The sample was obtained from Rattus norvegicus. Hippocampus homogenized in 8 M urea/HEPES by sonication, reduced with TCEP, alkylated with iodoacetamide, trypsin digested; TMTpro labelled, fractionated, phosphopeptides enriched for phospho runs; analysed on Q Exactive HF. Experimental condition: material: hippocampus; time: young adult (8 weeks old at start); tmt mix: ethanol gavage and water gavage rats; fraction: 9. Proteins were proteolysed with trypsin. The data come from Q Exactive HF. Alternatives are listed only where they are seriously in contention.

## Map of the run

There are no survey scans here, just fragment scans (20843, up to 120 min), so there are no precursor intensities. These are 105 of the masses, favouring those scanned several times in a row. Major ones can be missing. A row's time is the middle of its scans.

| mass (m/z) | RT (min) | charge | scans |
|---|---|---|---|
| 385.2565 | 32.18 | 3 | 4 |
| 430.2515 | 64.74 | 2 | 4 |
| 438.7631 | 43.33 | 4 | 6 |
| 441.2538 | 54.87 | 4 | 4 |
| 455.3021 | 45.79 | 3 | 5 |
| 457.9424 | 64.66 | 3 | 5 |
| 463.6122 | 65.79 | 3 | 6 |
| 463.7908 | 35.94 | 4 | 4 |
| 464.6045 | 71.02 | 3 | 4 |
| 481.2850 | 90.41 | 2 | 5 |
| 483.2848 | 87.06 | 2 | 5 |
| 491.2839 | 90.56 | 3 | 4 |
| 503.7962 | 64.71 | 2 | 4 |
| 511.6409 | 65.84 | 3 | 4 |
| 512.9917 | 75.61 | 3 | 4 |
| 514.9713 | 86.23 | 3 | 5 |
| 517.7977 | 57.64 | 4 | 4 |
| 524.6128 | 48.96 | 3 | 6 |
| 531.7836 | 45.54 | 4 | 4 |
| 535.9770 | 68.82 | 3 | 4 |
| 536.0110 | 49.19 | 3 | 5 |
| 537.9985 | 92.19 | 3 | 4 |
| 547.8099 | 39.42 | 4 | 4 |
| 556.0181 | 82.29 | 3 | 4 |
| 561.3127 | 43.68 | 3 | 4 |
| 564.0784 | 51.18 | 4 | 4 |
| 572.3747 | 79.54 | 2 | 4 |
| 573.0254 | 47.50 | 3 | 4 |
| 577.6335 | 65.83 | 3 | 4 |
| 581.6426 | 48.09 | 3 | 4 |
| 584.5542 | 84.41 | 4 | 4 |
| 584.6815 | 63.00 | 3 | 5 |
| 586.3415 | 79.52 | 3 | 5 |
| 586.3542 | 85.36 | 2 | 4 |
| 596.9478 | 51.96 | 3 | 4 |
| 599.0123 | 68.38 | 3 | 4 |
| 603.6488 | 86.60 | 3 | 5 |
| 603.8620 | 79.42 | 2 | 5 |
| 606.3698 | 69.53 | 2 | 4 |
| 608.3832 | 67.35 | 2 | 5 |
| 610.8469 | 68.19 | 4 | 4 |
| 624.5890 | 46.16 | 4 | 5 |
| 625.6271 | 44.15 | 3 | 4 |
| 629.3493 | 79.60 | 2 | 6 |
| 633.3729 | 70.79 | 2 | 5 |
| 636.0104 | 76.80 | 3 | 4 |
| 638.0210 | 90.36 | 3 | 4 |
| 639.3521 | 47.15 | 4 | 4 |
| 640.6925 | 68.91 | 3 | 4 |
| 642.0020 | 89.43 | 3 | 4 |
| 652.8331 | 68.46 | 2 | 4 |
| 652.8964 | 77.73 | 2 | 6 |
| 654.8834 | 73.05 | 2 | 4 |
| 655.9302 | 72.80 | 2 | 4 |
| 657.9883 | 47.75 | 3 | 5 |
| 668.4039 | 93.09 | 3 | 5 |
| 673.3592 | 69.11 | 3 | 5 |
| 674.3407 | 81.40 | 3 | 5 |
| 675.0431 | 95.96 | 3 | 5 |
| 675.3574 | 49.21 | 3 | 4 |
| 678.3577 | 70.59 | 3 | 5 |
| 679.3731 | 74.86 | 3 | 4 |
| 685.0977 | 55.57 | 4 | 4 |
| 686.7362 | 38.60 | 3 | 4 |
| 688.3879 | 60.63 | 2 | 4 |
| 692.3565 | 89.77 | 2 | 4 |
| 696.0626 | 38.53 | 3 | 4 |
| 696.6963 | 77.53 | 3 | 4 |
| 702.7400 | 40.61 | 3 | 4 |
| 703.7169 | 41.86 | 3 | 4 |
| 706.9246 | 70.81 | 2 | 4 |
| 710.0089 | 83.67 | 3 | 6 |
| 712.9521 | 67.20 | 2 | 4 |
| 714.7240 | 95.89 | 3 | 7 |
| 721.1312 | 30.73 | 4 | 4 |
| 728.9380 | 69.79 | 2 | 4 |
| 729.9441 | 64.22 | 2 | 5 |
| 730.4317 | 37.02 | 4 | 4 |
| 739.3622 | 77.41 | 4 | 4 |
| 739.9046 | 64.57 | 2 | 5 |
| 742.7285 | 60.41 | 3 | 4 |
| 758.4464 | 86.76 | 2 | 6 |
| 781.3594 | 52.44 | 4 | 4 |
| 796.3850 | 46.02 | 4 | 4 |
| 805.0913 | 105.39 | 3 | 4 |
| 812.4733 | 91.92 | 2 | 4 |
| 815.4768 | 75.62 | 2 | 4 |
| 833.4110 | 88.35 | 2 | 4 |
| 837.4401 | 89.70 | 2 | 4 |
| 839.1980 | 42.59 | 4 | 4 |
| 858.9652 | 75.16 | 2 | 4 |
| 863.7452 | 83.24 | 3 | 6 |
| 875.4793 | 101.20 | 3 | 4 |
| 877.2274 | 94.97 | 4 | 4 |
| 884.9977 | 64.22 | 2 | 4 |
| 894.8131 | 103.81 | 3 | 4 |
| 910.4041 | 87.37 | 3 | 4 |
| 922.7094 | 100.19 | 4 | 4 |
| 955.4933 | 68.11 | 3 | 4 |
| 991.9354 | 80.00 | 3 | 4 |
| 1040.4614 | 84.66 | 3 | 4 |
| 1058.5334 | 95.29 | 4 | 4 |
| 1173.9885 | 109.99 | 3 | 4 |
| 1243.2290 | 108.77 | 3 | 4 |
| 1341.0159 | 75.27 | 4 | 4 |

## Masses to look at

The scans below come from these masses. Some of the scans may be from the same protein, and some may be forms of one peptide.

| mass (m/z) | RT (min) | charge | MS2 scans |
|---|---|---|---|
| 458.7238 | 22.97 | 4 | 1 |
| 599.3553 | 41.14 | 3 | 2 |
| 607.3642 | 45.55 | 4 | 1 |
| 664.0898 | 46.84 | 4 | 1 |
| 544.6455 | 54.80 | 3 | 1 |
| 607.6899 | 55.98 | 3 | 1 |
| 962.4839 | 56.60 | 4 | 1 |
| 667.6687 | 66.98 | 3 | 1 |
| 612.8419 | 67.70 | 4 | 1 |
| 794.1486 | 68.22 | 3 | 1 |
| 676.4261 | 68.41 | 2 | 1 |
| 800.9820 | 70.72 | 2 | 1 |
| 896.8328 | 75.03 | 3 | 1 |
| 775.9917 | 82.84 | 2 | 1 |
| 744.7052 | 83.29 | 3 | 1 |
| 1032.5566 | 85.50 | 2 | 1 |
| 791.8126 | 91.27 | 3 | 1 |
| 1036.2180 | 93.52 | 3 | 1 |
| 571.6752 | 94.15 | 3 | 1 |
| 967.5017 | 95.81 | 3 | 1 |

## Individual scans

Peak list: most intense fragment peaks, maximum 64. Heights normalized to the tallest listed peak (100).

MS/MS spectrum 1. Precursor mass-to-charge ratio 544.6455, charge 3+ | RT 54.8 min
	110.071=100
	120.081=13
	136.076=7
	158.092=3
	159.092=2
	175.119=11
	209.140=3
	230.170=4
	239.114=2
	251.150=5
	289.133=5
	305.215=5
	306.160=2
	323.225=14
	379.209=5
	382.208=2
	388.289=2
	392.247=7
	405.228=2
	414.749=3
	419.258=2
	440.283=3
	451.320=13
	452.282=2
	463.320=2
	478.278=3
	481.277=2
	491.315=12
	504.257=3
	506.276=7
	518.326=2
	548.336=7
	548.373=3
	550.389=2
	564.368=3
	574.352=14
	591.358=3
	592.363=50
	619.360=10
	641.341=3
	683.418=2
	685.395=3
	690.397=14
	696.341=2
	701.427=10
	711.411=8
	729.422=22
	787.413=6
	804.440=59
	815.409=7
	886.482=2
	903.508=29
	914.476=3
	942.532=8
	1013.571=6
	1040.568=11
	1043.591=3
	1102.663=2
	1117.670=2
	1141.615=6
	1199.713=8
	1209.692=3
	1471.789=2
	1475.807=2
Fragment matches:
m/z 175.119: y1 +R
m/z 306.160: y2 +M
m/z 405.228: y3 +V
m/z 506.276: y4 +T
m/z 619.360: y5 +L
m/z 690.397: y6 +A
m/z 804.440: y7 +N
m/z 903.508: y8 +V
m/z 1040.568: y9 +H
m/z 1141.615: y10 +T
m/z 392.247: b1 +[TMTpro]-S
m/z 491.315: b2 +V
m/z 592.363: b3 +T
m/z 729.422: b4 +H
m/z 414.749: b5 2+ +V
m/z 942.532: b6 +N
m/z 1013.571: b7 +A
m/z 158.092: y1-NH3
m/z 289.133: y2-NH3
m/z 787.413: y7-NH3
m/z 886.482: y8-NH3
m/z 574.352: b3-H2O
m/z 711.411: b4-H2O
m/z 1209.692: b9-H2O
m/z 463.320: a2
m/z 564.368: a3
m/z 701.427: a4
m/z 239.114: internal TH
m/z 110.071: imm. H
m/z 305.215: cleaved tag
Proposed peptide: [TMTpro]-SVTHVNALTVMR, 99%
Source protein: Anion exchange protein 3 (Slc4a3, P23348)

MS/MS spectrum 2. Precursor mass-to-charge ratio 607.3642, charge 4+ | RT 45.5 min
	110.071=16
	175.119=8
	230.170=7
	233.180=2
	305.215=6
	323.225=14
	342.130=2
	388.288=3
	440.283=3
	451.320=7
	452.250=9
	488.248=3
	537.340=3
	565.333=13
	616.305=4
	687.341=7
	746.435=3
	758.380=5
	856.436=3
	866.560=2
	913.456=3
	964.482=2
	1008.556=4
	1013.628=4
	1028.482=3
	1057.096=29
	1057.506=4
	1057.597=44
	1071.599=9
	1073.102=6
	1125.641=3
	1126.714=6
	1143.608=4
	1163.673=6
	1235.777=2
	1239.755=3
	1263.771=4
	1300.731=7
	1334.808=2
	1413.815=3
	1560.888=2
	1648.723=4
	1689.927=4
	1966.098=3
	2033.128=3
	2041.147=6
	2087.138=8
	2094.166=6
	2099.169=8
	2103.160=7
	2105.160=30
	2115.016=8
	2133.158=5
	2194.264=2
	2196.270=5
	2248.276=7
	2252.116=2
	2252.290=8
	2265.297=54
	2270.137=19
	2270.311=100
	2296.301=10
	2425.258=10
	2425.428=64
Fragment matches:
m/z 175.119: y1 +R
m/z 1163.673: y7
m/z 1300.731: y8 +H
m/z 1413.815: y9 +L
m/z 1560.888: y10 +F
m/z 1689.927: y11 +E
m/z 866.560: b2 +[TMTpro]-K[TMTpro]E
m/z 1013.628: b3 +F
m/z 1126.714: b4 +L
m/z 1263.771: b5 +H
m/z 1334.808: b6 +A
m/z 1235.777: a5
m/z 110.071: imm. H
m/z 305.215: cleaved tag
Proposed peptide: [TMTpro]-K[TMTpro]EFLHAQEEVK[TMTpro]R, 90%
Source protein: 26S proteasome regulatory subunit 6B (Psmc4, Q63570)

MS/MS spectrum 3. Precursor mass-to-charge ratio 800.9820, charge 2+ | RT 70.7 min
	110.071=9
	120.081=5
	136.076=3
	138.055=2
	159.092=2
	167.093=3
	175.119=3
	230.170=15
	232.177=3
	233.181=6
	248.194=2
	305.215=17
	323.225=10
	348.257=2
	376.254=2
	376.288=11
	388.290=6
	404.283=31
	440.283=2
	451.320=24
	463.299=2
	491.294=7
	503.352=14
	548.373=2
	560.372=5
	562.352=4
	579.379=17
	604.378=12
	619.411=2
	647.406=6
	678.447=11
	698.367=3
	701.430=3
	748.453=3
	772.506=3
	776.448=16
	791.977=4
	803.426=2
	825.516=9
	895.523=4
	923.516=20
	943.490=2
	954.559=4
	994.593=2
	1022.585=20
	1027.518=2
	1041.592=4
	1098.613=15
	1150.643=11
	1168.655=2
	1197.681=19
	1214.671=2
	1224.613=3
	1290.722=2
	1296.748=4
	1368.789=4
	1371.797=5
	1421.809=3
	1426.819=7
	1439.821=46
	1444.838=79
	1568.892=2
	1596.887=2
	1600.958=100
Fragment matches:
m/z 451.320: y1 +K[TMTpro]
m/z 579.379: y2 +Q
m/z 678.447: y3 +V
m/z 825.516: y4 +F
m/z 954.559: y5 +E
m/z 1041.592: y6 +S
m/z 1098.613: y7 +G
m/z 1197.681: y8 +V
m/z 404.283: b1 +[TMTpro]-V
m/z 503.352: b2 +V
m/z 560.372: b3 +G
m/z 647.406: b4 +S
m/z 776.448: b5 +E
m/z 923.516: b6 +F
m/z 1022.585: b7 +V
m/z 1150.643: b8 +Q
m/z 562.352: y2-NH3
m/z 376.288: a1
m/z 619.411: a4
m/z 748.453: a5
m/z 895.523: a6
m/z 994.593: a7
m/z 791.977: prec-H2O 2+
m/z 1600.958: prec
m/z 120.081: imm. F
m/z 305.215: cleaved tag
Proposed peptide: [TMTpro]-VVGSEFVQK[TMTpro], 99%
Source protein: 26S proteasome regulatory subunit 6B (Psmc4, Q63570)

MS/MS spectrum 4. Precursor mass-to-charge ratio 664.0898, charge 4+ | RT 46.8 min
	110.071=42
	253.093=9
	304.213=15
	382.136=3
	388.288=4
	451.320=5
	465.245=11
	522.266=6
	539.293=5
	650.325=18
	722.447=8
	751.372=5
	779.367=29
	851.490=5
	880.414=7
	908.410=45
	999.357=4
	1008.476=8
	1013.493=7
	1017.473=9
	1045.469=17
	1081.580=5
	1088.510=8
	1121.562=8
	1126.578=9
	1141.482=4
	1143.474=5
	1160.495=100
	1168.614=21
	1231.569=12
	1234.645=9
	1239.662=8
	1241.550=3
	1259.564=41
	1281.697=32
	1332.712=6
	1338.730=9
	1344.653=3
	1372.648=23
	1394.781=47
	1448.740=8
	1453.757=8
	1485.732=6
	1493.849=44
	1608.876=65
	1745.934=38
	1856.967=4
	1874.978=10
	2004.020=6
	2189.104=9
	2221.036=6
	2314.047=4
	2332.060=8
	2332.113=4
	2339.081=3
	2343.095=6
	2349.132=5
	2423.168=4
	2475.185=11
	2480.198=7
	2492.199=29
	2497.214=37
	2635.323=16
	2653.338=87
Fragment matches:
m/z 451.320: y1 +K[TMTpro]
m/z 304.213: y2 2+ +R
m/z 722.447: y3 +D
m/z 851.490: y4 +E
m/z 1081.580: y6 +TE
m/z 1168.614: y7 +S
m/z 1281.697: y8 +L
m/z 1394.781: y9 +L
m/z 1493.849: y10 +V
m/z 1608.876: y11 +D
m/z 1745.934: y12 +H
m/z 1874.978: y13 +E
m/z 2004.020: y14 +E
m/z 2189.104: y16 +GQ
m/z 465.245: b1 +[TMTpro]-C[Carbamidomethyl]
m/z 522.266: b2 +G
m/z 650.325: b3 +Q
m/z 779.367: b4 +E
m/z 908.410: b5 +E
m/z 1045.469: b6 +H
m/z 1160.495: b7 +D
m/z 1259.564: b8 +V
m/z 1372.648: b9 +L
m/z 1485.732: b10 +L
m/z 1856.967: y13-H2O
m/z 1143.474: b7-NH3
m/z 1241.550: b8-H2O
m/z 751.372: a4
m/z 880.414: a5
m/z 1017.473: a6
m/z 1231.569: a8
m/z 1344.653: a9
m/z 2653.338: prec
m/z 253.093: internal HD
m/z 382.136: internal EHD
m/z 110.071: imm. H
Proposed peptide: [TMTpro]-C[Carbamidomethyl]GQEEHDVLLSTEEDRK[TMTpro], 99%
Source protein: Testin (Tes, Q2LAP6)

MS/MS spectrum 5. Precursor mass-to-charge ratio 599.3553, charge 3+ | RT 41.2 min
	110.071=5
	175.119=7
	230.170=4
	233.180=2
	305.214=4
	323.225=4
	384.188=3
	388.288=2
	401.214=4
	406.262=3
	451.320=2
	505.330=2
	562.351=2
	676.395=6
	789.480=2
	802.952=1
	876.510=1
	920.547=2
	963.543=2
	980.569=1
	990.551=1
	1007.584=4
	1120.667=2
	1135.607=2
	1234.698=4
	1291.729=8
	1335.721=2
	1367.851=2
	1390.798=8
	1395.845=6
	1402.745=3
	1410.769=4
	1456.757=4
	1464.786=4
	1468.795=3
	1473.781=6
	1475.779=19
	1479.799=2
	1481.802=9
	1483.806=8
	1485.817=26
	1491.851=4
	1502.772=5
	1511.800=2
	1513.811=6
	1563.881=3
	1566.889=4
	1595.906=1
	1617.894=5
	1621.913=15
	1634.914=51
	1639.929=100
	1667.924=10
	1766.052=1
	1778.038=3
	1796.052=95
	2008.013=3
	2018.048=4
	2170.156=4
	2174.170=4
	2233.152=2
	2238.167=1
Fragment matches:
m/z 175.119: y1 +R
m/z 401.214: y3 +PE
m/z 920.547: y5 +SK[TMTpro]
m/z 1007.584: y6 +S
m/z 1120.667: y7 +L
m/z 1234.698: y8 +N
m/z 1291.729: y9 +G
m/z 1390.798: y10 +V
m/z 406.262: b1 +[TMTpro]-T
m/z 505.330: b2 +V
m/z 562.351: b3 +G
m/z 676.395: b4 +N
m/z 789.480: b5 +L
m/z 876.510: b6 +S
m/z 963.543: b7 +S
m/z 1395.845: b8 +K[TMTpro]
m/z 384.188: y3-NH3
m/z 990.551: y6-NH3
m/z 1367.851: a8
m/z 1796.052: prec
m/z 305.214: cleaved tag
Proposed peptide: [TMTpro]-TVGNLSSK[TMTpro]PER, 99%
Source protein: Phosphatidylinositol 4-phosphate 5-kinase type-1 gamma (Pip5k1c, Q5I6B8)

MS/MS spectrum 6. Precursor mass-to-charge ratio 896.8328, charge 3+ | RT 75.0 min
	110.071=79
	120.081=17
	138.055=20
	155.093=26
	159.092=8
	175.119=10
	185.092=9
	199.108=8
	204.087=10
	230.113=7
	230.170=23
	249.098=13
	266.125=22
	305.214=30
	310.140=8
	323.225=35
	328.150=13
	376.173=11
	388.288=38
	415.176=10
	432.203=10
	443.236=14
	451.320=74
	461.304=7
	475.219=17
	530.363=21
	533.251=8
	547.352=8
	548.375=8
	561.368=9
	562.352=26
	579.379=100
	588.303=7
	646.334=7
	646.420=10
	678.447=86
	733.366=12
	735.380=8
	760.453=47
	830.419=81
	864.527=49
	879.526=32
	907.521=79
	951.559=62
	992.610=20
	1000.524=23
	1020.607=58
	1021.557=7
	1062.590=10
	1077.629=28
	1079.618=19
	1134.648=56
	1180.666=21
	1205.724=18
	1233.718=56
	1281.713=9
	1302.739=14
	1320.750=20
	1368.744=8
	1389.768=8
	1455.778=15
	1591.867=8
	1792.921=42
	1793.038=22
Fragment matches:
m/z 451.320: y1 +K[TMTpro]
m/z 579.379: y2 +Q
m/z 678.447: y3 +V
m/z 864.527: y4 +W
m/z 951.559: y5 +S
m/z 1079.618: y6 +Q
m/z 1180.666: y7 +T
m/z 1281.713: y8 +T
m/z 1368.744: y9 +S
m/z 1455.778: y10 +S
m/z 530.363: b2 +K[TMTpro]P
m/z 760.453: b4 +TE
m/z 907.521: b5 +F
m/z 1020.607: b6 +I
m/z 1077.629: b7 +G
m/z 1134.648: b8 +G
m/z 1233.718: b9 +V
m/z 1320.750: b10 +S
m/z 561.368: y2-H2O
m/z 562.352: y2-NH3
m/z 1062.590: y6-NH3
m/z 1302.739: b10-H2O
m/z 1389.768: b11-H2O
m/z 1591.867: b13-H2O
m/z 879.526: a5
m/z 992.610: a6
m/z 1205.724: a9
m/z 199.108: internal PT
m/z 230.113: internal TQ
m/z 310.140: internal PTE-H2O
m/z 328.150: internal PTE
m/z 475.219: internal PTEF
m/z 588.303: internal PTEFI
m/z 120.081: imm. F
m/z 159.092: imm. W
m/z 305.214: cleaved tag
Proposed peptide: K[TMTpro]PTEFIGGVSSTTQSWVQK[TMTpro], 99%
Source protein: Erythrocyte membrane protein band 4.1-like 3 (Epb41l3, A6KF70)

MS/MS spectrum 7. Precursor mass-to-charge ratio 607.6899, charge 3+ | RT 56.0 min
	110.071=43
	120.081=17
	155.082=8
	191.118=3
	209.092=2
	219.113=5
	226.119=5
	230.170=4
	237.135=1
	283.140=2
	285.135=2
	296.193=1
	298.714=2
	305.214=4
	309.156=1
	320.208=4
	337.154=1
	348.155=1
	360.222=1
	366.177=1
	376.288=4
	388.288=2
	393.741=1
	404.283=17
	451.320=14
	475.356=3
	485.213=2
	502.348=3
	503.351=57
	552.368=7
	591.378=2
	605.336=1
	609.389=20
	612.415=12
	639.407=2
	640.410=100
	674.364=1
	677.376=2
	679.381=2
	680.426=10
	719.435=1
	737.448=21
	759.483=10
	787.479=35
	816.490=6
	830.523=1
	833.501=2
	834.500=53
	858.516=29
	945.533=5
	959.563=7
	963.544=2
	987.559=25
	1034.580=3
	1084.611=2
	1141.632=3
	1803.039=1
Fragment matches:
m/z 451.320: y1 +K[TMTpro]
m/z 552.368: y2 +T
m/z 609.389: y3 +G
m/z 680.426: y4 +A
m/z 737.448: y5 +G
m/z 834.500: y6 +P
m/z 963.544: y7 +E
m/z 1034.580: y8 +A
m/z 404.283: b1 +[TMTpro]-V
m/z 503.351: b2 +V
m/z 640.410: b3 +H
m/z 787.479: b4 +F
m/z 858.516: b5 +A
m/z 987.559: b6 +E
m/z 1084.611: b7 +P
m/z 1141.632: b8 +G
m/z 591.378: y3-H2O
m/z 296.193: y3-H2O 2+
m/z 719.435: y5-H2O
m/z 360.222: y5-H2O 2+
m/z 816.490: y6-H2O
m/z 945.533: y7-H2O
m/z 376.288: a1
m/z 475.356: a2
m/z 612.415: a3
m/z 759.483: a4
m/z 830.523: a5
m/z 959.563: a6
m/z 155.082: internal PG
m/z 191.118: internal FA-CO
m/z 219.113: internal FA
m/z 226.119: internal PGA
m/z 237.135: internal VH
m/z 283.140: internal PGAG
m/z 285.135: internal HF
m/z 348.155: internal FAE
m/z 485.213: internal HFAE
m/z 110.071: imm. H
m/z 120.081: imm. F
m/z 305.214: cleaved tag
Proposed peptide: [TMTpro]-VVHFAEPGAGTK[TMTpro], 99%
Source protein: Unconventional myosin-XVIIIa (Myo18a, D3ZFD0)

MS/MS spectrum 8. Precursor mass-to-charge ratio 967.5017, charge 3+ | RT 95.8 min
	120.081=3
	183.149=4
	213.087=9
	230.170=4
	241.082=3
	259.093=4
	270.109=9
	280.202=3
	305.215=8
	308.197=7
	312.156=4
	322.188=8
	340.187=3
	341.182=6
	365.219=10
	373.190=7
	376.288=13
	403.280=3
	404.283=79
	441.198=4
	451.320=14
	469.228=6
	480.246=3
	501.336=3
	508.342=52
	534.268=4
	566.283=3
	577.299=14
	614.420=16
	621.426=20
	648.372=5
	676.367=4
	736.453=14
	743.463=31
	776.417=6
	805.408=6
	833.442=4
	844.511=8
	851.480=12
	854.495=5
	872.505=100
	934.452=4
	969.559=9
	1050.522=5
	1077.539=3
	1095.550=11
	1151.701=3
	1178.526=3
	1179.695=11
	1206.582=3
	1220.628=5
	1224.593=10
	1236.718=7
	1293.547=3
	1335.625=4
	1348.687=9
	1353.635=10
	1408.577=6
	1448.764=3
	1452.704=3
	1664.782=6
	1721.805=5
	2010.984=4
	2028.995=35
Fragment matches:
m/z 451.320: y1 +K[TMTpro]
m/z 508.342: y2 +G
m/z 621.426: y3 +L
m/z 736.453: y4 +D
m/z 851.480: y5 +D
m/z 1095.550: y7 +ED
m/z 1224.593: y8 +E
m/z 1353.635: y9 +E
m/z 1452.704: y10 +V
m/z 1664.782: y12 +PD
m/z 1721.805: y13 +G
m/z 2028.995: y16 +PPL
m/z 404.283: b1 +[TMTpro]-V
m/z 501.336: b2 +P
m/z 614.420: b3 +L
m/z 743.463: b4 +E
m/z 872.505: b5 +E
m/z 969.559: b6 +P
m/z 1179.695: b8 +PL
m/z 1236.718: b9 +G
m/z 1077.539: y7-H2O
m/z 1206.582: y8-H2O
m/z 1335.625: y9-H2O
m/z 2010.984: y16-H2O
m/z 854.495: b5-H2O
m/z 376.288: a1
m/z 844.511: a5
m/z 1151.701: a8
m/z 213.087: internal PD
m/z 241.082: internal EE-H2O
m/z 259.093: internal EE
m/z 270.109: internal GPD
m/z 308.197: internal PPL
m/z 312.156: internal PDV
m/z 340.187: internal PLE
m/z 365.219: internal PPLG
m/z 441.198: internal PDVE
m/z 469.228: internal PLEE
m/z 480.246: internal PLGPD
m/z 566.283: internal PLEEP
m/z 577.299: internal PPLGPD
m/z 305.215: cleaved tag
Proposed peptide: [TMTpro]-VPLEEPPLGPDVEEEDDDLGK[TMTpro], 99%
Source protein: Anion exchange protein 3 (Slc4a3, P23348)

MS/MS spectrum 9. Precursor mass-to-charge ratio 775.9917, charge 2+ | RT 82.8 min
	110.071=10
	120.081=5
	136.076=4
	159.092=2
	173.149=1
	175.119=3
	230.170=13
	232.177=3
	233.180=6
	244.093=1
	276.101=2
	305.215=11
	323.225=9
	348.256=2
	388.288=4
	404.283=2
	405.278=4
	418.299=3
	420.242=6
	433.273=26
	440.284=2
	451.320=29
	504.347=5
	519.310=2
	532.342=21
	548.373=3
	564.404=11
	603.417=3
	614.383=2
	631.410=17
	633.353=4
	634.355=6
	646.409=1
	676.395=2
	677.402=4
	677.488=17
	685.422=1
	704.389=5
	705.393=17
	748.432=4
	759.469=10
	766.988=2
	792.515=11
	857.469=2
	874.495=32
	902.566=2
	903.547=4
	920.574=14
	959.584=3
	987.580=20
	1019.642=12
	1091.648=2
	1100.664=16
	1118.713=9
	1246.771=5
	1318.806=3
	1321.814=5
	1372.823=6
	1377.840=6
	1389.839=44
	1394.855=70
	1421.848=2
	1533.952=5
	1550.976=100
Fragment matches:
m/z 451.320: y1 +K[TMTpro]
m/z 564.404: y2 +L
m/z 677.488: y3 +L
m/z 792.515: y4 +D
m/z 920.574: y5 +Q
m/z 1019.642: y6 +V
m/z 1118.713: y7 +V
m/z 433.273: b1 +[TMTpro]-Q
m/z 532.342: b2 +V
m/z 631.410: b3 +V
m/z 759.469: b4 +Q
m/z 874.495: b5 +D
m/z 987.580: b6 +L
m/z 1100.664: b7 +L
m/z 902.566: y5-H2O
m/z 903.547: y5-NH3
m/z 614.383: b3-NH3
m/z 857.469: b5-NH3
m/z 405.278: a1
m/z 504.347: a2
m/z 603.417: a3
m/z 959.584: a6
m/z 766.988: prec-H2O 2+
m/z 1550.976: prec
m/z 244.093: internal QD
m/z 305.215: cleaved tag
Proposed peptide: [TMTpro]-QVVQDLLK[TMTpro], 99%
Source protein: Oxysterol-binding protein-related protein 1 (Osbpl1a, Q8K4M9)

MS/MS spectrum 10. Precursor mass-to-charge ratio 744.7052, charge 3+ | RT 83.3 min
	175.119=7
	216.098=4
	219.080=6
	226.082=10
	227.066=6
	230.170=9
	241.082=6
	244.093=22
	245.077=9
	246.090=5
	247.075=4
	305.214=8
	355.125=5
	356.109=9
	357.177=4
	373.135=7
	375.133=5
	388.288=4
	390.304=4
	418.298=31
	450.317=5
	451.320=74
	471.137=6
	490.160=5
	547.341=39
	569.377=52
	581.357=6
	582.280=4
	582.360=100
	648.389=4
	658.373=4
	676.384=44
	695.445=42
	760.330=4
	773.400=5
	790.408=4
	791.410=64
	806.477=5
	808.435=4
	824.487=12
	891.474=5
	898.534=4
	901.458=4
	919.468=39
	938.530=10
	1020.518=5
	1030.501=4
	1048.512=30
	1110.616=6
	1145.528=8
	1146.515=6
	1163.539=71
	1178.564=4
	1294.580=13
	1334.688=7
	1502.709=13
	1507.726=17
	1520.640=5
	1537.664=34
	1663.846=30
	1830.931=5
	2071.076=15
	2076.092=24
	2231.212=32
Fragment matches:
m/z 451.320: y1 +K[TMTpro]
m/z 582.360: y2 +M
m/z 695.445: y3 +L
m/z 824.487: y4 +E
m/z 938.530: y5 +N
m/z 418.298: b1 +[TMTpro]-L
m/z 547.341: b2 +E
m/z 676.384: b3 +E
m/z 791.410: b4 +D
m/z 919.468: b5 +Q
m/z 1048.512: b6 +E
m/z 1163.539: b7 +D
m/z 1294.580: b8 +M
m/z 1537.664: b10 +NE
m/z 806.477: y4-H2O
m/z 658.373: b3-H2O
m/z 773.400: b4-H2O
m/z 901.458: b5-H2O
m/z 1030.501: b6-H2O
m/z 1145.528: b7-H2O
m/z 1146.515: b7-NH3
m/z 1520.640: b10-NH3
m/z 390.304: a1
m/z 648.389: a3
m/z 891.474: a5
m/z 1020.518: a6
m/z 216.098: internal DQ-CO
m/z 219.080: internal DM-CO
m/z 227.066: internal ED-H2O
m/z 244.093: internal DQ
m/z 245.077: internal ED
m/z 246.090: internal MN
m/z 247.075: internal DM
m/z 355.125: internal EDQ-H2O
m/z 357.177: internal NEL
m/z 373.135: internal EDQ
m/z 375.133: internal MNE
m/z 490.160: internal EDMN
m/z 305.214: cleaved tag
Proposed peptide: [TMTpro]-LEEDQEDMNELMK[TMTpro], 99%
Source protein: Unconventional myosin-XVIIIa (Myo18a, D3ZFD0)

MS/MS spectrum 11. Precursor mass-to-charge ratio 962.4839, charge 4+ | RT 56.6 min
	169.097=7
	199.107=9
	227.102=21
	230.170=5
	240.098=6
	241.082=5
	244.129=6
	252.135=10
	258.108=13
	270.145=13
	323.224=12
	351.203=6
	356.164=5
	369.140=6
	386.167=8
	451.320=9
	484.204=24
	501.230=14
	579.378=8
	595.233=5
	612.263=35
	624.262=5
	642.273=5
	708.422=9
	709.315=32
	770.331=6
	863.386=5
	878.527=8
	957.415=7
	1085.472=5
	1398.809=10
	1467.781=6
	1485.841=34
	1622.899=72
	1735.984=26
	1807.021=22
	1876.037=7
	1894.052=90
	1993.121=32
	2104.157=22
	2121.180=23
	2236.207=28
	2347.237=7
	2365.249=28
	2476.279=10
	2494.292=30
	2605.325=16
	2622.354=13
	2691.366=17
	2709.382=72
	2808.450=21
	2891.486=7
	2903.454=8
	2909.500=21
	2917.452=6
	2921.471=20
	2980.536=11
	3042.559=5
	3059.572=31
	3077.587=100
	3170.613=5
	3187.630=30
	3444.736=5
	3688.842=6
Fragment matches:
m/z 451.320: y1 +K[TMTpro]
m/z 579.378: y2 +Q
m/z 708.422: y3 +E
m/z 878.527: y5 +GL
Proposed peptide: [TMTpro]-SAPEQEQPATVSQEEDQVSAIHSSEGLEQK[TMTpro], 60%
Source protein: Erythrocyte membrane protein band 4.1-like 3 (Epb41l3, A6KF70), if the peptide is right

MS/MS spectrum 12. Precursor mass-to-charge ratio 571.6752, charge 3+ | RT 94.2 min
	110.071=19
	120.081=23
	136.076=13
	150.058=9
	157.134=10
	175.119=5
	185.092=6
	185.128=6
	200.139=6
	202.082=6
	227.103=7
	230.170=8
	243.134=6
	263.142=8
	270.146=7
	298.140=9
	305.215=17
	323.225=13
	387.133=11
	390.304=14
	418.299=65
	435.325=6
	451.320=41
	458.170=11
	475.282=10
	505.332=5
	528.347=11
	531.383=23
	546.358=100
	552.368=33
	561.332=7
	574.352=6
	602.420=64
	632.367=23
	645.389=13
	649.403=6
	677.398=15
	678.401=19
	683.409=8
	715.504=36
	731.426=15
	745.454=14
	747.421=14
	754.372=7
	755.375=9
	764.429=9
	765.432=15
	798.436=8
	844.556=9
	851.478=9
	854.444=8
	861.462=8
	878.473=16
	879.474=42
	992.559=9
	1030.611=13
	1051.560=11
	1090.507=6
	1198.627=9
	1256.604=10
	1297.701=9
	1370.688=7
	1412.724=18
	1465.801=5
Fragment matches:
m/z 451.320: y1 +K[TMTpro]
m/z 552.368: y2 +T
m/z 683.409: y3 +M
m/z 798.436: y4 +D
m/z 418.299: b1 +[TMTpro]-I
m/z 531.383: b2 +L
m/z 602.420: b3 +A
m/z 715.504: b4 +L
m/z 1030.611: b7 +EAD
m/z 390.304: a1
m/z 305.215: cleaved tag
Proposed peptide: [TMTpro]-ILALEADMTK[TMTpro], 99%
Source protein: Angiomotin (Amot, A0A0G2JX94)

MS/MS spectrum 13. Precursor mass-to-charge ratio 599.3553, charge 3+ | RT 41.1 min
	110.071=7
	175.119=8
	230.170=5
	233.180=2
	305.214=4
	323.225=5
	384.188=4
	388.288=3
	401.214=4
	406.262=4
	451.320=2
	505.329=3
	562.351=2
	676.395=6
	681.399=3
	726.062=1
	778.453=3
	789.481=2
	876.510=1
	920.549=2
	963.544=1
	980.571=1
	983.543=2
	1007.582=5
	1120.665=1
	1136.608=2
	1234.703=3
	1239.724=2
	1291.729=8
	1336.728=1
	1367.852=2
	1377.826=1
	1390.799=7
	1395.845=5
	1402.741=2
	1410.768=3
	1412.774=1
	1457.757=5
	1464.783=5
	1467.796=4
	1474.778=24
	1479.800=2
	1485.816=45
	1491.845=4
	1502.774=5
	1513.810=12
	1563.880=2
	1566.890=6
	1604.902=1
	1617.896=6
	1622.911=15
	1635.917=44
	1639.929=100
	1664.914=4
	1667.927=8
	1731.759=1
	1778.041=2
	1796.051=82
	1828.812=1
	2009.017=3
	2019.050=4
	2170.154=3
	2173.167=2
The same precursor as scan 5 and at about the same time. Shared peaks include that scan's y1, y3, y5, y6, y7, y8, y9 and y10.
Fragment matches:
m/z 175.119: y1 +R
m/z 401.214: y3 +PE
m/z 920.549: y5 +SK[TMTpro]
m/z 1007.582: y6 +S
m/z 1120.665: y7 +L
m/z 1234.703: y8 +N
m/z 1291.729: y9 +G
m/z 1390.799: y10 +V
m/z 406.262: b1 +[TMTpro]-T
m/z 505.329: b2 +V
m/z 562.351: b3 +G
m/z 676.395: b4 +N
m/z 789.481: b5 +L
m/z 876.510: b6 +S
m/z 963.544: b7 +S
m/z 1395.845: b8 +K[TMTpro]
m/z 384.188: y3-NH3
m/z 1377.826: b8-H2O
m/z 1604.902: b10-NH3
m/z 1367.852: a8
m/z 1796.051: prec
m/z 305.214: cleaved tag
Proposed peptide: [TMTpro]-TVGNLSSK[TMTpro]PER, 90%
Source protein: Phosphatidylinositol 4-phosphate 5-kinase type-1 gamma (Pip5k1c, Q5I6B8)

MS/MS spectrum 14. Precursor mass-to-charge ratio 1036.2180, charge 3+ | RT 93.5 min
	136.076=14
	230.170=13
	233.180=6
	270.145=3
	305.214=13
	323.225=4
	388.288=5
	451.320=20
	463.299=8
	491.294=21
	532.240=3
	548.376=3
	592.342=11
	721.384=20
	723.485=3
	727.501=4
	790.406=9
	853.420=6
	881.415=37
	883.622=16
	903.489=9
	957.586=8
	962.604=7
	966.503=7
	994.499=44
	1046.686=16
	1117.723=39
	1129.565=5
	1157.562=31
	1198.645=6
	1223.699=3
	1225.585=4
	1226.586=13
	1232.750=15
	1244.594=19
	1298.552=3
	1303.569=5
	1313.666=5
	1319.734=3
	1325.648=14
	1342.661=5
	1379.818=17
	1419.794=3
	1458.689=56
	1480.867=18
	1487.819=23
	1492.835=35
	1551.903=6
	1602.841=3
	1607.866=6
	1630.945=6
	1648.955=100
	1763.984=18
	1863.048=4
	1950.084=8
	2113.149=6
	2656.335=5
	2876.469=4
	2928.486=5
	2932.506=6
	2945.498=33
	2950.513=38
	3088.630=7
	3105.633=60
Fragment matches:
m/z 451.320: y1 +K[TMTpro]
m/z 883.622: y2 +K[TMTpro]
m/z 1046.686: y3 +Y
m/z 1117.723: y4 +A
m/z 1232.750: y5 +D
m/z 1379.818: y6 +F
m/z 1480.867: y7 +T
m/z 1551.903: y8 +A
m/z 1648.955: y9 +P
m/z 1763.984: y10 +D
m/z 1863.048: y11 +V
m/z 1950.084: y12 +S
m/z 2113.149: y13 +Y
m/z 491.294: b1 +[TMTpro]-W
m/z 592.342: b2 +T
m/z 721.384: b3 +E
m/z 881.415: b4 +C[Carbamidomethyl]
m/z 994.499: b5 +L
m/z 1157.562: b6 +Y
m/z 1244.594: b7 +S
m/z 1458.689: b9 +VD
m/z 2656.335: b17
m/z 1630.945: y9-H2O
m/z 1226.586: b7-H2O
m/z 1325.648: b8-H2O
m/z 463.299: a1
m/z 853.420: a4
m/z 966.503: a5
m/z 1129.565: a6
m/z 270.145: internal PAT
m/z 532.240: internal PATFD
m/z 136.076: imm. Y
m/z 305.214: cleaved tag
Proposed peptide: [TMTpro]-WTEC[Carbamidomethyl]LYSVDPATFDAYK[TMTpro]K[TMTpro], 99%
Source protein: Oxysterol-binding protein-related protein 1 (Osbpl1a, Q8K4M9)

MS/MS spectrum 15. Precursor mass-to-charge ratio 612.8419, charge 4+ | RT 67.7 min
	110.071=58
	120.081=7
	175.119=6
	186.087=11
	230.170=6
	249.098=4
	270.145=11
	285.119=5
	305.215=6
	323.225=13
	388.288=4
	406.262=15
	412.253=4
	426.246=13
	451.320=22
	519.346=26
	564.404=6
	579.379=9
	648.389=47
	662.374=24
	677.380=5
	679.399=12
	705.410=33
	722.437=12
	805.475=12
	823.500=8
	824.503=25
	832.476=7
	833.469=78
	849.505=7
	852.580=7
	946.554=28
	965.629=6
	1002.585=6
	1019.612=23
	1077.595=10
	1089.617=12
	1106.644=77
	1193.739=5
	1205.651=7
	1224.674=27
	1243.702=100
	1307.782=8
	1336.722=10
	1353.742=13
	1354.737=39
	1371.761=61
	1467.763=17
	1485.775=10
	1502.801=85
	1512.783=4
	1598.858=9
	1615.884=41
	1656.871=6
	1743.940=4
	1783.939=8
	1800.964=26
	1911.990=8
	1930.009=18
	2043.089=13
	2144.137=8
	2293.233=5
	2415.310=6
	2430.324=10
Fragment matches:
m/z 175.119: y1 +R
m/z 426.246: y4 +PGP
m/z 679.399: y6 +PR
m/z 849.505: y8 +GI
m/z 1019.612: y10 +GL
m/z 1106.644: y11 +S
m/z 1243.702: y12 +H
m/z 1371.761: y13 +Q
m/z 1502.801: y14 +M
m/z 1615.884: y15 +L
m/z 1743.940: y16 +Q
m/z 1800.964: y17 +G
m/z 1930.009: y18 +E
m/z 2043.089: y19 +L
m/z 406.262: b1 +[TMTpro]-T
m/z 519.346: b2 +L
m/z 648.389: b3 +E
m/z 705.410: b4 +G
m/z 833.469: b5 +Q
m/z 946.554: b6 +L
m/z 1077.595: b7 +M
m/z 1205.651: b8 +Q
m/z 1656.871: b13
m/z 662.374: y6-NH3
m/z 832.476: y8-NH3
m/z 1002.585: y10-NH3
m/z 1089.617: y11-NH3
m/z 1353.742: y13-H2O
m/z 1354.737: y13-NH3
m/z 677.380: y13-H2O 2+
m/z 1485.775: y14-NH3
m/z 1598.858: y15-NH3
m/z 1783.939: y17-NH3
m/z 1911.990: y18-H2O
m/z 805.475: a5
m/z 1224.674: prec 2+
m/z 186.087: internal GQ
m/z 110.071: imm. H
m/z 305.215: cleaved tag
Proposed peptide: [TMTpro]-TLEGQLMQHSGLGIPRPGPR, 99%
Source protein: Unconventional myosin-XVIIIa (Myo18a, D3ZFD0)

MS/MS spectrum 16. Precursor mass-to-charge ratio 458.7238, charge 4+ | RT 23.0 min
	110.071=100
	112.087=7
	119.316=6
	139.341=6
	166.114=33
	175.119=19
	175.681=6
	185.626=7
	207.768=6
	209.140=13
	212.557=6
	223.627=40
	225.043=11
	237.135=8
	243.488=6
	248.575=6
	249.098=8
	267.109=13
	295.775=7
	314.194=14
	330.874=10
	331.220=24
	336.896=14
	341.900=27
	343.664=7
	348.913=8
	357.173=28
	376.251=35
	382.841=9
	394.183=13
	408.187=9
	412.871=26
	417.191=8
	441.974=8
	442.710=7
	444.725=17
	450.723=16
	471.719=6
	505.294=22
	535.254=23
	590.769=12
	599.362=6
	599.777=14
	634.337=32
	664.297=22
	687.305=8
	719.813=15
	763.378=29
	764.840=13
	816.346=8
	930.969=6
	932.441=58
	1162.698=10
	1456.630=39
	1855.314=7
Fragment matches:
m/z 175.119: y1 +R
m/z 331.220: y2 +R
m/z 166.114: y2 2+
m/z 223.627: y3 2+ +D
m/z 417.191: y6 2+ +EEE
m/z 932.441: y7 +V
m/z 535.254: y8 2+ +H
m/z 357.173: y8 3+
m/z 599.777: y9 2+ +E
m/z 664.297: y10 2+ +E
m/z 1456.630: y11 +E
m/z 376.251: b1 +[TMTpro]-A
m/z 505.294: b2 +E
m/z 634.337: b3 +E
m/z 763.378: b4 +E
m/z 450.723: b5 2+ +H
m/z 314.194: y2-NH3
m/z 687.305: y5-NH3
m/z 343.664: y5-H2O 2+
m/z 816.346: y6-NH3
m/z 408.187: y6-H2O 2+
m/z 590.769: y9-H2O 2+
m/z 719.813: y11-H2O 2+
m/z 209.140: internal HV-CO
m/z 237.135: internal HV
m/z 249.098: internal EH-H2O
m/z 267.109: internal EH
m/z 110.071: imm. H
m/z 112.087: imm. R-NH3
Proposed peptide: [TMTpro]-AEEEHVEEEDRR, 99%
Source protein: Erythrocyte membrane protein band 4.1-like 3 (Epb41l3, A6KF70)

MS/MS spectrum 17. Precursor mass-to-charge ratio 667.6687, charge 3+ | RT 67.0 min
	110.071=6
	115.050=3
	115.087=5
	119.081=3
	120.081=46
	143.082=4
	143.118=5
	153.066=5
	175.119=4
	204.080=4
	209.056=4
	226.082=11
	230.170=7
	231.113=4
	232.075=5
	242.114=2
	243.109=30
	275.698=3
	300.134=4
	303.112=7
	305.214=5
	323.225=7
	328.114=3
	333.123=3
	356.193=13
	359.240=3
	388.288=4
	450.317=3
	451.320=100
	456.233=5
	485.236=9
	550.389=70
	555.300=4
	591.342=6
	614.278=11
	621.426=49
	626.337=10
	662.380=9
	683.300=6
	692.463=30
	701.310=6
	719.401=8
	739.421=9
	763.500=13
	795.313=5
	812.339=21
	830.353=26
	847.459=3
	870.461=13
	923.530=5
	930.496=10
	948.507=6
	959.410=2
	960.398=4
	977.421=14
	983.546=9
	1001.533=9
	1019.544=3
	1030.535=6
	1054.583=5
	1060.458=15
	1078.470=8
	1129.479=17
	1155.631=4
Fragment matches:
m/z 451.320: y1 +K[TMTpro]
m/z 550.389: y2 +V
m/z 275.698: y2 2+
m/z 621.426: y3 +A
m/z 692.463: y4 +A
m/z 763.500: y5 +A
m/z 923.530: y6 +C[Carbamidomethyl]
m/z 243.109: b2 +NQ
m/z 356.193: b3 +L
m/z 485.236: b4 +E
m/z 614.278: b5 +E
m/z 701.310: b6 +S
m/z 830.353: b7 +E
m/z 977.421: b8 +F
m/z 1078.470: b9 +T
m/z 226.082: b2-NH3
m/z 683.300: b6-H2O
m/z 812.339: b7-H2O
m/z 959.410: b8-H2O
m/z 960.398: b8-NH3
m/z 1060.458: b9-H2O
m/z 115.087: internal AA-CO
m/z 143.082: internal AA
m/z 204.080: internal C[Carbamidomethyl]A-CO
m/z 232.075: internal C[Carbamidomethyl]A
m/z 303.112: internal C[Carbamidomethyl]AA
m/z 333.123: internal TC[Carbamidomethyl]A
m/z 120.081: imm. F
m/z 305.214: cleaved tag
Proposed peptide: NQLEESEFTC[Carbamidomethyl]AAAVK[TMTpro], 99%
Source protein: Unconventional myosin-XVIIIa (Myo18a, D3ZFD0)

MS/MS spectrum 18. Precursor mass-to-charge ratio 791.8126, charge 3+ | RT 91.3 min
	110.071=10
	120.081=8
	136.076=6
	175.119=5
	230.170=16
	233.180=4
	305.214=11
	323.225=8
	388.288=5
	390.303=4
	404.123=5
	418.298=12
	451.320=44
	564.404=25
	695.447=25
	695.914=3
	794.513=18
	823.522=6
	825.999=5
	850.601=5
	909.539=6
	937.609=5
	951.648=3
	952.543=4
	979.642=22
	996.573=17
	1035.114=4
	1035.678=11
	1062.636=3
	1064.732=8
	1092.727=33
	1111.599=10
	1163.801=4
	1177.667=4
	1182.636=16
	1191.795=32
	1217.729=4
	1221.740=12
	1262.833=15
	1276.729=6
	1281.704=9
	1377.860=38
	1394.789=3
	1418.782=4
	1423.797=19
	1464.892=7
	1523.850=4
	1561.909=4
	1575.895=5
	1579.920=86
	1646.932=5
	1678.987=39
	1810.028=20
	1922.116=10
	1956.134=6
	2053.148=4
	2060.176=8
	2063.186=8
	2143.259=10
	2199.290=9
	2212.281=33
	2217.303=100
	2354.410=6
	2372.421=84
Fragment matches:
m/z 451.320: y1 +K[TMTpro]
m/z 564.404: y2 +L
m/z 695.447: y3 +M
m/z 794.513: y4 +V
m/z 909.539: y5 +D
m/z 996.573: y6 +S
m/z 1111.599: y7 +D
m/z 1182.636: y8 +A
m/z 1281.704: y9 +V
m/z 1394.789: y10 +I
m/z 1956.134: y12 +K[TMTpro]E
m/z 418.298: b1 +[TMTpro]-L
m/z 850.601: b2 +K[TMTpro]
m/z 979.642: b3 +E
m/z 1092.727: b4 +I
m/z 1191.795: b5 +V
m/z 1262.833: b6 +A
m/z 1377.860: b7 +D
m/z 1464.892: b8 +S
m/z 1579.920: b9 +D
m/z 1678.987: b10 +V
m/z 1810.028: b11 +M
m/z 1561.909: b9-H2O
m/z 390.303: a1
m/z 951.648: a3
m/z 1064.732: a4
m/z 1163.801: a5
m/z 305.214: cleaved tag
Proposed peptide: [TMTpro]-LK[TMTpro]EIVADSDVMLK[TMTpro], 99%
Source protein: 5'-nucleotidase (Nt5c3a, A6K120)

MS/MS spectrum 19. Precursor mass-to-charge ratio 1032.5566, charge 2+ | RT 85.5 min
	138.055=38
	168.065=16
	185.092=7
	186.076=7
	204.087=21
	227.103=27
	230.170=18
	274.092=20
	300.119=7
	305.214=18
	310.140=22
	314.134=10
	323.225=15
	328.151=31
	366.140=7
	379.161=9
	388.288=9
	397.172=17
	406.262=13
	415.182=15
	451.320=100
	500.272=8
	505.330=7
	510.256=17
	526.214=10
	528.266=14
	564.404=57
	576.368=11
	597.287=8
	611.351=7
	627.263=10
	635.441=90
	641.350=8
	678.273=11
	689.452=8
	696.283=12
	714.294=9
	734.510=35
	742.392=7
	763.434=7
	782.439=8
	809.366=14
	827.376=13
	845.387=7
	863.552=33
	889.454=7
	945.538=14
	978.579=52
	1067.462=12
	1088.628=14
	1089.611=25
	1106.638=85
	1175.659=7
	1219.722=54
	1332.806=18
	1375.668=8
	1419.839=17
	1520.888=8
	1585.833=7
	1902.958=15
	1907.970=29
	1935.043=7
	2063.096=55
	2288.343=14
Fragment matches:
m/z 451.320: y1 +K[TMTpro]
m/z 611.351: y2 +C[Carbamidomethyl]
m/z 742.392: y3 +M
m/z 889.454: y4 +F
m/z 1375.668: y9
m/z 406.262: b1 +[TMTpro]-T
m/z 505.330: b2 +V
m/z 576.368: b3 +A
m/z 689.452: b4 +L
m/z 1175.659: b9
m/z 305.214: cleaved tag
Proposed peptide: [TMTpro]-TVALGSNVEFMC[Carbamidomethyl]K[TMTpro], 90%
Source protein: Fibroblast growth factor receptor 1 (Fgfr1, Q04589)

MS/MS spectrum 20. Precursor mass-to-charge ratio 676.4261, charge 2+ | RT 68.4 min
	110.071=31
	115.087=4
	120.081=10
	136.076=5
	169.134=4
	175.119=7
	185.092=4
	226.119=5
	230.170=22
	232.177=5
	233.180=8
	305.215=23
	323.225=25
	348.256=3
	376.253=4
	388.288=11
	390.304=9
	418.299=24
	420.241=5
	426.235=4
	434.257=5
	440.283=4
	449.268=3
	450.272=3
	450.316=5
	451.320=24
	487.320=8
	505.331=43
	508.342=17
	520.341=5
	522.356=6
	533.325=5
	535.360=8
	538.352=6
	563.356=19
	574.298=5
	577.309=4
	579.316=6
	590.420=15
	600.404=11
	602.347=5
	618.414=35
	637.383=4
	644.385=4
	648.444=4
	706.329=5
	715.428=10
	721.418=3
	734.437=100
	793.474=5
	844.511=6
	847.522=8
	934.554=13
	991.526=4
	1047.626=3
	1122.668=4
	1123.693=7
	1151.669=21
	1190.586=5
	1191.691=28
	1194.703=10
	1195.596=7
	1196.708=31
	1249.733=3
Fragment matches:
m/z 451.320: y1 +K[TMTpro]
m/z 508.342: y2 +G
m/z 637.383: y3 +E
m/z 734.437: y4 +P
m/z 847.522: y5 +L
m/z 934.554: y6 +S
m/z 418.299: b1 +[TMTpro]-L
m/z 505.331: b2 +S
m/z 618.414: b3 +L
m/z 844.511: b5 +PE
m/z 487.320: b2-H2O
m/z 600.404: b3-H2O
m/z 390.304: a1
m/z 590.420: a3
m/z 305.215: cleaved tag
Proposed peptide: [TMTpro]-LSLPEGK[TMTpro], 85% / [TMTpro]-LSIPEGK[TMTpro], 5%
Leucine and isoleucine cannot be told apart here.
Source protein: Unconventional myosin-XVIIIa (Myo18a, D3ZFD0) (or a close relative)

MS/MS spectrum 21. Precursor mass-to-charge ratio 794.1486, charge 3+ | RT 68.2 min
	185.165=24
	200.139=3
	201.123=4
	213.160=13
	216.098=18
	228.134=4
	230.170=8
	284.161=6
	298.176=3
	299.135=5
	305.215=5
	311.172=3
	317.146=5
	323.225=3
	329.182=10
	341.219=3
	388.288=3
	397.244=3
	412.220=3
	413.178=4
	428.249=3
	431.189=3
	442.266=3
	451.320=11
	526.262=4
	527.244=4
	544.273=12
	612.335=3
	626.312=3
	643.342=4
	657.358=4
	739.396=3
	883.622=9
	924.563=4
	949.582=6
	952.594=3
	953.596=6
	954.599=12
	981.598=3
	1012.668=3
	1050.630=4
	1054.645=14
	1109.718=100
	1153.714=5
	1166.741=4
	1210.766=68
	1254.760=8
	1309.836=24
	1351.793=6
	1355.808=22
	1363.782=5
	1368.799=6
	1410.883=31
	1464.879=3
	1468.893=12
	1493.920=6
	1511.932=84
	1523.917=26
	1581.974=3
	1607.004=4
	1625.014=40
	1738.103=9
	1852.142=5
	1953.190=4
Fragment matches:
m/z 451.320: y1 +K[TMTpro]
m/z 883.622: y2 +K[TMTpro]
m/z 1012.668: y3 +E
m/z 1109.718: y4 +P
m/z 1210.766: y5 +T
m/z 1309.836: y6 +V
m/z 1410.883: y7 +T
m/z 1511.932: y8 +T
m/z 1625.014: y9 +I
m/z 1738.103: y10 +L
m/z 1852.142: y11 +N
m/z 1953.190: y12 +T
m/z 213.160: b2 +VI
m/z 428.249: b4 +SQ
m/z 643.342: b6 +TN
m/z 1493.920: y8-H2O
m/z 1607.004: y9-H2O
m/z 626.312: b6-NH3
m/z 739.396: b7-NH3
m/z 185.165: a2
m/z 200.139: internal NL-CO
m/z 201.123: internal IS
m/z 216.098: internal SQ
m/z 228.134: internal NL
m/z 298.176: internal VTP
m/z 299.135: internal SQT-H2O
m/z 311.172: internal ISQ-H2O
m/z 317.146: internal SQT
m/z 329.182: internal ISQ
m/z 341.219: internal NLI
m/z 431.189: internal SQTN
m/z 442.266: internal TNLI
m/z 305.215: cleaved tag
Proposed peptide: VISQTNLITTVTPEK[TMTpro]K[TMTpro], 99%
Source protein: Erythrocyte membrane protein band 4.1-like 3 (Epb41l3, A6KF70)

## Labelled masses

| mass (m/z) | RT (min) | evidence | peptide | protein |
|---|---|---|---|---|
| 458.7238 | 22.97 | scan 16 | [TMTpro]-AEEEHVEEEDRR | Epb41l3 |
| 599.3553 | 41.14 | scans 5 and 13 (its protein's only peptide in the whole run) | [TMTpro]-TVGNLSSK[TMTpro]PER | Pip5k1c (rests on one peptide) |
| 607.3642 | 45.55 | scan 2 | [TMTpro]-K[TMTpro]EFLHAQEEVK[TMTpro]R | Psmc4 |
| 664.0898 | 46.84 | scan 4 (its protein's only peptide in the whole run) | [TMTpro]-C[Carbamidomethyl]GQEEHDVLLSTEEDRK[TMTpro] | Tes (rests on one peptide) |
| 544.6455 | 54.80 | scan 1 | [TMTpro]-SVTHVNALTVMR | Slc4a3 |
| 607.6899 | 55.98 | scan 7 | [TMTpro]-VVHFAEPGAGTK[TMTpro] | Myo18a |
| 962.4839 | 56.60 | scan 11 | [TMTpro]-SAPEQEQPATVSQEEDQVSAIHSSEGLEQK[TMTpro] (uncertain) | Epb41l3, if the peptide is right |
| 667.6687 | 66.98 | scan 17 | NQLEESEFTC[Carbamidomethyl]AAAVK[TMTpro] | Myo18a |
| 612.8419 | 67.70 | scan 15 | [TMTpro]-TLEGQLMQHSGLGIPRPGPR | Myo18a |
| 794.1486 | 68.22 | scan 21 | VISQTNLITTVTPEK[TMTpro]K[TMTpro] | Epb41l3 |
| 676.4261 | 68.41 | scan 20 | [TMTpro]-LSLPEGK[TMTpro] | Myo18a (or a close relative) |
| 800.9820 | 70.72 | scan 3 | [TMTpro]-VVGSEFVQK[TMTpro] | Psmc4 |
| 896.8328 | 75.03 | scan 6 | K[TMTpro]PTEFIGGVSSTTQSWVQK[TMTpro] | Epb41l3 |
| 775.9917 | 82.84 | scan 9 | [TMTpro]-QVVQDLLK[TMTpro] | Osbpl1a |
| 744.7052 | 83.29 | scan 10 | [TMTpro]-LEEDQEDMNELMK[TMTpro] | Myo18a |
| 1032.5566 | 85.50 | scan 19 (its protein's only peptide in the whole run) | [TMTpro]-TVALGSNVEFMC[Carbamidomethyl]K[TMTpro] | Fgfr1 (rests on one peptide) |
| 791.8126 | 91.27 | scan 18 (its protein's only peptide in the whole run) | [TMTpro]-LK[TMTpro]EIVADSDVMLK[TMTpro] | Nt5c3a (rests on one peptide) |
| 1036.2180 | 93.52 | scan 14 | [TMTpro]-WTEC[Carbamidomethyl]LYSVDPATFDAYK[TMTpro]K[TMTpro] | Osbpl1a |
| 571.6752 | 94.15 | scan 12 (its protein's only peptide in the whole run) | [TMTpro]-ILALEADMTK[TMTpro] | Amot (rests on one peptide) |
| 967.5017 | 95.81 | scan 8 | [TMTpro]-VPLEEPPLGPDVEEEDDDLGK[TMTpro] | Slc4a3 |

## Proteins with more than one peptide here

- Scans 1 and 8: 2 peptides of Anion exchange protein 3 (Slc4a3, P23348). These scans cover residues 20-40 and 1048-1059 of its 1227 residues.
- Scans 2 and 3: 2 peptides of 26S proteasome regulatory subunit 6B (Psmc4, Q63570). These scans cover residues 70-81 and 230-238 of its 418 residues.
- Scans 6, 16 and 21: 3 peptides of Erythrocyte membrane protein band 4.1-like 3 (Epb41l3, A6KF70). These scans cover residues 479-506 and 823-841 of its 1105 residues. Scan 11 may belong here too.
- Scans 7, 10, 15, 17 and 20: 5 peptides of Unconventional myosin-XVIIIa (Myo18a, D3ZFD0). These scans cover residues 171-190, 253-264, 371-377, 1680-1694 and 1738-1750 of its 2044 residues. 1 of the peptides could also come from a close relative.
- Scans 9 and 14: 2 peptides of Oxysterol-binding protein-related protein 1 (Osbpl1a, Q8K4M9). These scans cover residues 62-69 and 775-792 of its 950 residues.